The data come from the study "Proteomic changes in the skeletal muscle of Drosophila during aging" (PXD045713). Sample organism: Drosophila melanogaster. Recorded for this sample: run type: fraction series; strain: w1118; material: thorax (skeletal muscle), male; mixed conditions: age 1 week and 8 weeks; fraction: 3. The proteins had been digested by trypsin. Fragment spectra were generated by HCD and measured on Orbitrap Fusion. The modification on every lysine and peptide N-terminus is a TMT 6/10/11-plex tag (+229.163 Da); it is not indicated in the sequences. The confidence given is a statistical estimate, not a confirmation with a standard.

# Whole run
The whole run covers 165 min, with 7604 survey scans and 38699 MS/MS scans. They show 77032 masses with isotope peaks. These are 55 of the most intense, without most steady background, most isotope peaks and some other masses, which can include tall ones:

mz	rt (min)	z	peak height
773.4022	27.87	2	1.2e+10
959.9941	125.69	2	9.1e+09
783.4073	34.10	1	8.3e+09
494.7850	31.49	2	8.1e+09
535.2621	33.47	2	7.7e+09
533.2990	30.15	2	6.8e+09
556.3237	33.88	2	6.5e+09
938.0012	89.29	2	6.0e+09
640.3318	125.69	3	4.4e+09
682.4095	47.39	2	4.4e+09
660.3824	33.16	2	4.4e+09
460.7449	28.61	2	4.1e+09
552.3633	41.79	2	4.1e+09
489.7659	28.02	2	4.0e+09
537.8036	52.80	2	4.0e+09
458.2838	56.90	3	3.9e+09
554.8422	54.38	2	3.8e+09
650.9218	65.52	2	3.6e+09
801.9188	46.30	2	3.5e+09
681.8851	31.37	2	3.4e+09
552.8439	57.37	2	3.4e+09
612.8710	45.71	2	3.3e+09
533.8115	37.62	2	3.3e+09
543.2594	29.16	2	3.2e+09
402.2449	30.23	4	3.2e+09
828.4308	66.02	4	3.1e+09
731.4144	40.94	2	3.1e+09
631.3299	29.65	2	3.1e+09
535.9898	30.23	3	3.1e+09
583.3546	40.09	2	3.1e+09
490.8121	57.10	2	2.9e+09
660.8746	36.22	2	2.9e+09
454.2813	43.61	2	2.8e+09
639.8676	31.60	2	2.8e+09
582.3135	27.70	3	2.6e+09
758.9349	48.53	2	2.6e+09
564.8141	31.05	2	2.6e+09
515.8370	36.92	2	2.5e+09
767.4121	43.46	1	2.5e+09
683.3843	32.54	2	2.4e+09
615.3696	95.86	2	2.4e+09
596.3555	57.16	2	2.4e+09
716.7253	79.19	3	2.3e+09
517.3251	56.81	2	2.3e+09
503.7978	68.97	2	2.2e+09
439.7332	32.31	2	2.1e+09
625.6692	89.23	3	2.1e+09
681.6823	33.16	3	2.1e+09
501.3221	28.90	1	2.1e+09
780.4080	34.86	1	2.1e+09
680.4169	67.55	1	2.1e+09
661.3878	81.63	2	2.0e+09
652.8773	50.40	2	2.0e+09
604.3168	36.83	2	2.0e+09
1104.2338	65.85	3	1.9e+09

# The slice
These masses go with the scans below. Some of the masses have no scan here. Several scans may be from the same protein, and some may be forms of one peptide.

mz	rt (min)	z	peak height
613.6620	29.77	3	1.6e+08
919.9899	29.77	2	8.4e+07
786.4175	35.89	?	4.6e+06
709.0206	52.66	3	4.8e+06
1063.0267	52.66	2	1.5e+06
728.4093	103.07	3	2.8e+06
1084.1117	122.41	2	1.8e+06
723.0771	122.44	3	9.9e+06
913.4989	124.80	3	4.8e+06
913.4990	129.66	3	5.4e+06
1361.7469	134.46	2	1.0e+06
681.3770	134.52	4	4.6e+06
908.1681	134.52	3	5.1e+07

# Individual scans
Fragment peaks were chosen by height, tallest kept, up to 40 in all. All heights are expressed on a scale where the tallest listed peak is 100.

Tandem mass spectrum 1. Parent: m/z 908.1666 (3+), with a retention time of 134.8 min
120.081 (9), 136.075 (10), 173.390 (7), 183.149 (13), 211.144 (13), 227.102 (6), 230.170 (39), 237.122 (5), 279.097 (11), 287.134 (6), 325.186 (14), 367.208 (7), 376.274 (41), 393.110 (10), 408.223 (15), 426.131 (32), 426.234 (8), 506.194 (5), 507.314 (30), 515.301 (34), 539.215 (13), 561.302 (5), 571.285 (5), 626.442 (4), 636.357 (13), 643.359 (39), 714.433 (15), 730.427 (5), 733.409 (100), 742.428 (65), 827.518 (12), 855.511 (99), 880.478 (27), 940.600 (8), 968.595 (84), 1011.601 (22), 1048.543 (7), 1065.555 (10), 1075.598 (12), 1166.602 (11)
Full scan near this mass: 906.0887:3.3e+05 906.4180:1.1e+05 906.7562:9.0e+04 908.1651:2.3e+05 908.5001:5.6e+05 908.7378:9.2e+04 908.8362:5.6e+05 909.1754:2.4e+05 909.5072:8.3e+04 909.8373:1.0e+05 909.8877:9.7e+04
Peak annotations:
F immonium 120.081
Y immonium 136.075
int(IP-28) 183.149
int(IP) 211.144
int(PE) 227.102
intact tag 230.170
int(TGQ) 287.134
int(PLN) 325.186
y4^2+ 367.208
y1 376.274
int(PLNT) 426.234
y2 507.314
b3 515.301
y3 636.357
b4 643.359
a5 714.433
y4 733.409
b5 742.428
a6 827.518
b6 855.511
y5 880.478
a7 940.600
b7 968.595
y7 1065.555
y8 1166.602
ID: LGDQVLIPLNTYTGQFPEMK, 99%
Protein: Amphiphysin (Amph, Q7KLE5)

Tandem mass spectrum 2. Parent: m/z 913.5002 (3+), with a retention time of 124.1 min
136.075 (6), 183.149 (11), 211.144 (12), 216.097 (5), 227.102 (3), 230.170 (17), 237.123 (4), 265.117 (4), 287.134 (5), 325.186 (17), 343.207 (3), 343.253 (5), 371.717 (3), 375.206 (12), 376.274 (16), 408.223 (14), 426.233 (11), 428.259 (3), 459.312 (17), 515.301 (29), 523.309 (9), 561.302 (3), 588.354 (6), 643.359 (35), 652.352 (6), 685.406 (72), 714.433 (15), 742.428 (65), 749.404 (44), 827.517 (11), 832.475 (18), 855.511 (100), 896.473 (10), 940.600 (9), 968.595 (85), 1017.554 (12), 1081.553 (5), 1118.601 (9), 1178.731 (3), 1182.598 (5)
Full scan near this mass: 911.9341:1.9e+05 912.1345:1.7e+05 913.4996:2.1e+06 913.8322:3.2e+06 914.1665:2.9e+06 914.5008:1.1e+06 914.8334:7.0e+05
Relative to scan 1, the neutral mass is about 16.00 Da heavier. Shared peaks include scan 1's b3, b4, b5, b6, b7 and y1. Shifted by that mass, divided by the ion's charge: that scan's y2 to 523.309, y3 to 652.352, y4 to 749.404, y4^2+ to 375.206, y5 to 896.473.
Peak annotations:
Y immonium 136.075
int(IP-28) 183.149
int(IP) 211.144
int(NT) 216.097
int(PE) 227.102
intact tag 230.170
int(TY-28) 237.123
int(TY) 265.117
int(TGQ) 287.134
int(PLN) 325.186
y4-64^2+ 343.207
b1 343.253
y4^2+ 375.206
y1 376.274
int(PLNT) 426.233
y2-64 459.312
b3 515.301
y2 523.309
y3-64 588.354
b4 643.359
y3 652.352
y4-64 685.406
a5 714.433
b5 742.428
y4 749.404
a6 827.517
y5-64 832.475
b6 855.511
y5 896.473
a7 940.600
b7 968.595
y7-64 1017.554
y7 1081.553
y8-64 1118.601
b9 1178.731
y8 1182.598
ID: LGDQVLIPLNTYTGQFPEM(+15.99)K, 99%
Protein: Amphiphysin (Amph, Q7KLE5)

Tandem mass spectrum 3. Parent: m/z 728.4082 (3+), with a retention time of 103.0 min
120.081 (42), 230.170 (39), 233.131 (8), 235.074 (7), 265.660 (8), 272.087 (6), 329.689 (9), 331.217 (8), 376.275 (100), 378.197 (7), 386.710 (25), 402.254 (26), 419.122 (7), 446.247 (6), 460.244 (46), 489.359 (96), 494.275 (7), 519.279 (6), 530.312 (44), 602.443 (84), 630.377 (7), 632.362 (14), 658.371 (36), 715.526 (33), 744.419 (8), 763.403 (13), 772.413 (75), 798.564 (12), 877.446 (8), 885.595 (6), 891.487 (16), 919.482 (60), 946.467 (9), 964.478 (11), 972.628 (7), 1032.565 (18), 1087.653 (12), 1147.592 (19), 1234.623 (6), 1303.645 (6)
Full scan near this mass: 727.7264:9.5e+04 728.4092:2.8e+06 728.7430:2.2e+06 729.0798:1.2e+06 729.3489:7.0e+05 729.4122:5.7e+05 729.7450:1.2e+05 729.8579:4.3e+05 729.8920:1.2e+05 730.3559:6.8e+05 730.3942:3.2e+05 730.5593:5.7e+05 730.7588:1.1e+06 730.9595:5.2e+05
Peak annotations:
F immonium 120.081
intact tag 230.170
int(SM(+15.99)) 235.074
b1 331.217
y1 376.275
b2 402.254
y2 489.359
b3 530.312
y3 602.443
a4 630.377
b4 658.371
y4 715.526
a5 744.419
b5 772.413
y5-64 798.564
y6-64 885.595
y13^2+ 891.487
b6 919.482
y7-64 972.628
b7 1032.565
y8-64 1087.653
b8 1147.592
b9 1234.623
b10-18 1303.645
ID: TAQQNFIDSSM(+15.99)ILLK, 99%
Protein: Chitinase-like protein Idgf1 (Idgf1, Q8MM24)

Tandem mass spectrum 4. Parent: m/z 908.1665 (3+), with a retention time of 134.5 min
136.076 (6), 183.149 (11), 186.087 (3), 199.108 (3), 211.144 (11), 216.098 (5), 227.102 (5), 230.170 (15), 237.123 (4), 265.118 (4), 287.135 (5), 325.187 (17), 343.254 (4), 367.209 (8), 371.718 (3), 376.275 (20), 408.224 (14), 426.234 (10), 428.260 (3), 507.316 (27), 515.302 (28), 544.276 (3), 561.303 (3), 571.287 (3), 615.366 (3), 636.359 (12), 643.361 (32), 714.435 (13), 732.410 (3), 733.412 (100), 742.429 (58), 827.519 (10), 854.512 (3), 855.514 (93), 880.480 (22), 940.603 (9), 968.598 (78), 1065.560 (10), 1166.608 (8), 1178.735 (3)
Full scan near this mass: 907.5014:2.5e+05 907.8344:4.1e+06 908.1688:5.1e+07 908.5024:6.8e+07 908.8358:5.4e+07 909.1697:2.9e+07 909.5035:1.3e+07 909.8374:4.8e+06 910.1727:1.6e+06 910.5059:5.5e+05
Same precursor as scan 1 and at about the same time. Recurring here: that scan's y1, y2, y3, y4, y4^2+, y5, y7 and y8.
Peak annotations:
Y immonium 136.076
int(IP-28) 183.149
int(GQ) 186.087
int(PE-28) 199.108
int(IP) 211.144
int(NT) 216.098
int(PE) 227.102
intact tag 230.170
int(TY-28) 237.123
int(TY) 265.118
int(TGQ) 287.135
int(PLN) 325.187
b1 343.254
y4^2+ 367.209
y1 376.275
int(PLNT) 426.234
y2 507.316
b3 515.302
a4 615.366
y3 636.359
b4 643.361
a5 714.435
y4 733.412
b5 742.429
a6 827.519
b6 855.514
y5 880.480
a7 940.603
b7 968.598
y7 1065.560
y8 1166.608
b9 1178.735
ID: LGDQVLIPLNTYTGQFPEMK, 99%
Protein: Amphiphysin (Amph, Q7KLE5)

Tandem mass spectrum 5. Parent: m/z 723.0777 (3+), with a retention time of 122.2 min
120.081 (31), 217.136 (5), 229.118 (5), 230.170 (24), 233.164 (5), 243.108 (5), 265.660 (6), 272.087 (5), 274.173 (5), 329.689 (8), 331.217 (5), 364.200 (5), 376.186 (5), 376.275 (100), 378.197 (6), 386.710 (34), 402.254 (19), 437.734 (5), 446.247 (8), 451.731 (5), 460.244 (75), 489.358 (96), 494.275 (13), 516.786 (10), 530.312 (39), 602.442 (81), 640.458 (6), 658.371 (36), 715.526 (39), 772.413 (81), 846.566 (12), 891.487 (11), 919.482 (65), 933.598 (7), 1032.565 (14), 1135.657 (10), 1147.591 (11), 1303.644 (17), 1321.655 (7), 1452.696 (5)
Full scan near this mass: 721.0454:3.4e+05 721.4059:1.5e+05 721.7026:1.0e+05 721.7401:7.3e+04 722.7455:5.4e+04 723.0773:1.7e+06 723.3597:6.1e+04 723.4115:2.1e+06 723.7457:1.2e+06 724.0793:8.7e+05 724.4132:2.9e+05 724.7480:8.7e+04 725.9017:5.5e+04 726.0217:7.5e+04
Relative to scan 3, this peptide measures about 15.99 Da lighter. Shared peaks include that scan's b5, b6, b7, b8, y1, y2, y3 and y4.
Peak annotations:
F immonium 120.081
int(ID) 229.118
intact tag 230.170
int(QN) 243.108
b1 331.217
int(FID) 376.186
y1 376.275
b2 402.254
y2 489.358
b3 530.312
y3 602.442
b4 658.371
y4 715.526
b5 772.413
y5 846.566
a6 891.487
b6 919.482
y6 933.598
b7 1032.565
y8 1135.657
b8 1147.591
b10-18 1303.644
b10 1321.655
b11 1452.696
ID: TAQQNFIDSSMILLK, 99%
Protein: Chitinase-like protein Idgf1 (Idgf1, Q8MM24)

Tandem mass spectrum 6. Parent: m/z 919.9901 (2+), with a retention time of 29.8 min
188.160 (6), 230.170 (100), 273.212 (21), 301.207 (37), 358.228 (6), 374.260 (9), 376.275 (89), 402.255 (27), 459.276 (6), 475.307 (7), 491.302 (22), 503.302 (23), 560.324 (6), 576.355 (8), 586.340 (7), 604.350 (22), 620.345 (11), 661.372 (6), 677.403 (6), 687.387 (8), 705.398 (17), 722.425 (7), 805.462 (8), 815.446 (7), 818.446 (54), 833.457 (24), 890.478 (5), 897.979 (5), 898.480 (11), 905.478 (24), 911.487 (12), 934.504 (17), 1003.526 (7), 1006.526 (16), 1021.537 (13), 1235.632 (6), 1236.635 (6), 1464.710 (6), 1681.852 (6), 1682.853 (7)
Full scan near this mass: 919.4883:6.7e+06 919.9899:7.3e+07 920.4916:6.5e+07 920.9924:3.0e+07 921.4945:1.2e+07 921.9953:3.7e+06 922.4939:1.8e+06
Peak annotations:
intact tag 230.170
a1 273.212
b1 301.207
a2 374.260
y1 376.275
b2 402.255
a3 475.307
y2 491.302
b3 503.302
a4 576.355
b4-18 586.340
b4 604.350
y3 620.345
a5 677.403
b5-18 687.387
b5 705.398
a6 805.462
b6-18 815.446
y5 818.446
b6 833.457
y6 905.478
b7 934.504
b8-18 1003.526
y7 1006.526
b8 1021.537
y9 1235.632
y9 iso1 1236.635
ID: ATTTTQTSPTEDK, 99%
Protein: Amphiphysin (Amph, Q7KLE5)

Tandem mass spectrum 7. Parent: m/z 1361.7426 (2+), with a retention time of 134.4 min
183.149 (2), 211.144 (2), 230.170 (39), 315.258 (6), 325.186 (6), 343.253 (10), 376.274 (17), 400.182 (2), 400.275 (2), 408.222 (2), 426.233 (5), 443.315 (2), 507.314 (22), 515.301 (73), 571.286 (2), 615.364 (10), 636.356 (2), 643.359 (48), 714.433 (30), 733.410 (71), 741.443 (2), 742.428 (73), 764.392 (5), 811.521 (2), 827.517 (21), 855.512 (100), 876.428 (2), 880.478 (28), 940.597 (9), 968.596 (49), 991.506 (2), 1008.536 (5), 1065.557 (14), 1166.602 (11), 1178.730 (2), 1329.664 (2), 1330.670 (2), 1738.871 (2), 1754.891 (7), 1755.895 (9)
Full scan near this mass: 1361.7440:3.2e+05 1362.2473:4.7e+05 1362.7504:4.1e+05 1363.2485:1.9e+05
The same neutral mass as scan 4, in a different charge state and at about the same time. Recurring here: scan 4's b9, y1, y2, y3, y4, y5, y7 and y8.
Peak annotations:
int(IP-28) 183.149
int(IP) 211.144
intact tag 230.170
a1 315.258
int(PLN) 325.186
b1 343.253
y1 376.274
int(GDQV) 400.182
b2 400.275
int(PLNT) 426.233
y2 507.314
b3 515.301
a4 615.364
y3 636.356
b4 643.359
a5 714.433
y4 733.410
b5 742.428
a6 827.517
b6 855.512
y5 880.478
a7 940.597
b7 968.596
y6-17 991.506
y6 1008.536
y7 1065.557
y8 1166.602
b9 1178.730
y9 1329.664
y9 iso1 1330.670
y13 1754.891
y13 iso1 1755.895
ID: LGDQVLIPLNTYTGQFPEMK, 99%
Protein: Amphiphysin (Amph, Q7KLE5)

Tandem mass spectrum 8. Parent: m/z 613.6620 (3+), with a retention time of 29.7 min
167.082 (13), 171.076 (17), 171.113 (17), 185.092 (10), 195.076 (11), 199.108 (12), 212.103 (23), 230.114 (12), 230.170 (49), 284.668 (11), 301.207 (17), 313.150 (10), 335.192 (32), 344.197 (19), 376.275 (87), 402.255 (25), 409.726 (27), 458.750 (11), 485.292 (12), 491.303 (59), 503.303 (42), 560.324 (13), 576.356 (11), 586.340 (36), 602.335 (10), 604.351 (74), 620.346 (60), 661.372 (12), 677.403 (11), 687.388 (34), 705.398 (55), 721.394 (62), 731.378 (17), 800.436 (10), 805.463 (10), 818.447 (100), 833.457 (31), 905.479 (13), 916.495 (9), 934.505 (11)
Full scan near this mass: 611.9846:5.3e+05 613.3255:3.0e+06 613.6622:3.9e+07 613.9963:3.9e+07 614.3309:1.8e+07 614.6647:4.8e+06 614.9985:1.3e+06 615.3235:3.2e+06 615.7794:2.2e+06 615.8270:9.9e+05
The same neutral mass as scan 6, in a different charge state and at about the same time. Recurring here: that scan's b5, b6, b7, y1, y2, y3, y5 and y6.
Peak annotations:
int(SP-18) 167.082
int(PT-28) 171.113
int(SP) 185.092
int(PT) 199.108
int(TQ-18) 212.103
int(TQ) 230.114
intact tag 230.170
b1 301.207
y1 376.275
b2 402.255
y5^2+ 409.726
b3-18 485.292
y2 491.303
b3 503.303
a4 576.356
b4-18 586.340
y3-18 602.335
b4 604.351
y3 620.346
a5 677.403
b5-18 687.388
b5 705.398
y4 721.394
y5-18 800.436
a6 805.463
y5 818.447
b6 833.457
y6 905.479
b7-18 916.495
b7 934.505
ID: ATTTTQTSPTEDK, 99%
Protein: Amphiphysin (Amph, Q7KLE5)

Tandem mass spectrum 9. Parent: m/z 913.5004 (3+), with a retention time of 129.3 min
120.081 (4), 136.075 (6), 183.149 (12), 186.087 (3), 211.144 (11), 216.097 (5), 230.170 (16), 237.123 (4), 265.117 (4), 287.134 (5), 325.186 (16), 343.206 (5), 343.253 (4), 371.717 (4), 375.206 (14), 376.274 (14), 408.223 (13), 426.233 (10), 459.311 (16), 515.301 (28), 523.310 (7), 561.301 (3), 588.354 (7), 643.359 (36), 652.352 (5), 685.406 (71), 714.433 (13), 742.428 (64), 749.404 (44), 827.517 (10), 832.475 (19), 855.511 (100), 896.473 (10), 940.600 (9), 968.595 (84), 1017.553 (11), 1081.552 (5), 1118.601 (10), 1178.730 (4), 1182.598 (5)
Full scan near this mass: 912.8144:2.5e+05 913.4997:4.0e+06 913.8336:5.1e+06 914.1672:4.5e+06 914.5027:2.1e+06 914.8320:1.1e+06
The same precursor as scan 2, but 5 min later. Recurring here: scan 2's y1, y2, y3, y4, y4^2+, y5, y7 and y8.
Peak annotations:
F immonium 120.081
Y immonium 136.075
int(IP-28) 183.149
int(GQ) 186.087
int(IP) 211.144
int(NT) 216.097
intact tag 230.170
int(TY-28) 237.123
int(TY) 265.117
int(TGQ) 287.134
int(PLN) 325.186
y4-64^2+ 343.206
b1 343.253
y4^2+ 375.206
y1 376.274
int(PLNT) 426.233
y2-64 459.311
b3 515.301
y2 523.310
y3-64 588.354
b4 643.359
y3 652.352
y4-64 685.406
a5 714.433
b5 742.428
y4 749.404
a6 827.517
y5-64 832.475
b6 855.511
y5 896.473
a7 940.600
b7 968.595
y7-64 1017.553
y7 1081.552
y8-64 1118.601
b9 1178.730
y8 1182.598
ID: LGDQVLIPLNTYTGQFPEM(+15.99)K, 99%
Protein: Amphiphysin (Amph, Q7KLE5)

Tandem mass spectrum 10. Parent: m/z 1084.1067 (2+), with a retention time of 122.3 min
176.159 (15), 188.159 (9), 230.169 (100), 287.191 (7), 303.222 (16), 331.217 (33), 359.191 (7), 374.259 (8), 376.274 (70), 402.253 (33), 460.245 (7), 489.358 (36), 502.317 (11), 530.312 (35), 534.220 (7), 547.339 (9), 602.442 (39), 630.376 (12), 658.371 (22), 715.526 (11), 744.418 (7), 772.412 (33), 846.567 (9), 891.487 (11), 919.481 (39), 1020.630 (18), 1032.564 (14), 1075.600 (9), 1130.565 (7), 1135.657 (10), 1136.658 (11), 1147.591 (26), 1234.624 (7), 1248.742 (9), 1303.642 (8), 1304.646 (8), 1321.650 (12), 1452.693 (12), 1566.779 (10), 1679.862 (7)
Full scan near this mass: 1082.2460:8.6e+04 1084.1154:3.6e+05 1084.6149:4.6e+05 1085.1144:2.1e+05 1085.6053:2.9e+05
Same neutral mass as scan 5, at another charge and at about the same time. Recurring here: scan 5's b10, b11, y1, y2, y3, y4, y5 and y8.
Peak annotations:
intact tag 230.169
a1 303.222
b1 331.217
a2 374.259
y1 376.274
b2 402.253
y2 489.358
a3 502.317
b3 530.312
y3 602.442
a4 630.376
b4 658.371
y4 715.526
a5 744.418
b5 772.412
y5 846.567
a6 891.487
b6 919.481
y7 1020.630
b7 1032.564
parent-17^2+ 1075.600
b8-17 1130.565
y8 1135.657
y8 iso1 1136.658
b8 1147.591
b9 1234.624
y9 1248.742
b10-18 1303.642
b10-18 iso1 1304.646
b10 1321.650
b11 1452.693
ID: TAQQNFIDSSMILLK, 99%
Protein: Chitinase-like protein Idgf1 (Idgf1, Q8MM24)

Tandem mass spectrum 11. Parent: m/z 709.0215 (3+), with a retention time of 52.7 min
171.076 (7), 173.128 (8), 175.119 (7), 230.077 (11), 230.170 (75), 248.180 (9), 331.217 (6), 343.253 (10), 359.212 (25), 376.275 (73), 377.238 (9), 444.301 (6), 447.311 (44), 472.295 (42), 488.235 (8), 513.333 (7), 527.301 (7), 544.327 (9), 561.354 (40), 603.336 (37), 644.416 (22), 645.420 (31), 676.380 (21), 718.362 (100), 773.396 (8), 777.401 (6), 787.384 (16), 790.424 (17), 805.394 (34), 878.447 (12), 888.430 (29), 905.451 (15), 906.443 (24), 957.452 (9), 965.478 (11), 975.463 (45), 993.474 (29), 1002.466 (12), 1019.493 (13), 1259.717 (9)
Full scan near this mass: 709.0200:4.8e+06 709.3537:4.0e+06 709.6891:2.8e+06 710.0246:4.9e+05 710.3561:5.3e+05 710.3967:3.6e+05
Peak annotations:
int(ND) 230.077
intact tag 230.170
a1 331.217
b1 359.212
y1 376.275
a2 444.301
y2 447.311
b2 472.295
y3-17 544.327
y3 561.354
b3 603.336
y4 676.380
b4 718.362
y5-17 773.396
a5 777.401
b5-18 787.384
y5 790.424
b5 805.394
a6 878.447
b6-18 888.430
y6 905.451
b6 906.443
a7 965.478
b7-18 975.463
b7 993.474
y7-17 1002.466
y7 1019.493
ID: ELMDSTSLNDNDNAK, 99%
Protein: Quaking related 54B, isoform E (qkr54B, A0A0B4KFT9)

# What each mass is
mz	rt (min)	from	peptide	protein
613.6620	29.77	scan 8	ATTTTQTSPTEDK	Amph
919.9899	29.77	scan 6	ATTTTQTSPTEDK	Amph
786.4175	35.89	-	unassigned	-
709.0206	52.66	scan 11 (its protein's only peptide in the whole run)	ELMDSTSLNDNDNAK	qkr54B (rests on one peptide)
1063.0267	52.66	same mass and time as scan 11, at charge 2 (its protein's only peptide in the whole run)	ELMDSTSLNDNDNAK	qkr54B (rests on one peptide)
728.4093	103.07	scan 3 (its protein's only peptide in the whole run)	TAQQNFIDSSM(+15.99)ILLK	Idgf1 (rests on one peptide)
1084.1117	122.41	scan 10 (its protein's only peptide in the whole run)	TAQQNFIDSSMILLK	Idgf1 (rests on one peptide)
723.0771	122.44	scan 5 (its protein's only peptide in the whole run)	TAQQNFIDSSMILLK	Idgf1 (rests on one peptide)
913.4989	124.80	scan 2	LGDQVLIPLNTYTGQFPEM(+15.99)K	Amph
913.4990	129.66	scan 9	LGDQVLIPLNTYTGQFPEM(+15.99)K	Amph
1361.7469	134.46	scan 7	LGDQVLIPLNTYTGQFPEMK	Amph
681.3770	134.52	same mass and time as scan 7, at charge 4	LGDQVLIPLNTYTGQFPEMK	Amph
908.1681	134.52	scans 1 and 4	LGDQVLIPLNTYTGQFPEMK	Amph

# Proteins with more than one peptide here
- Scans 1, 2, 4, 6, 7, 8 and 9: 2 peptides of Amphiphysin (Amph, Q7KLE5). These scans cover residues 113-132 and 355-367 of its 602 residues.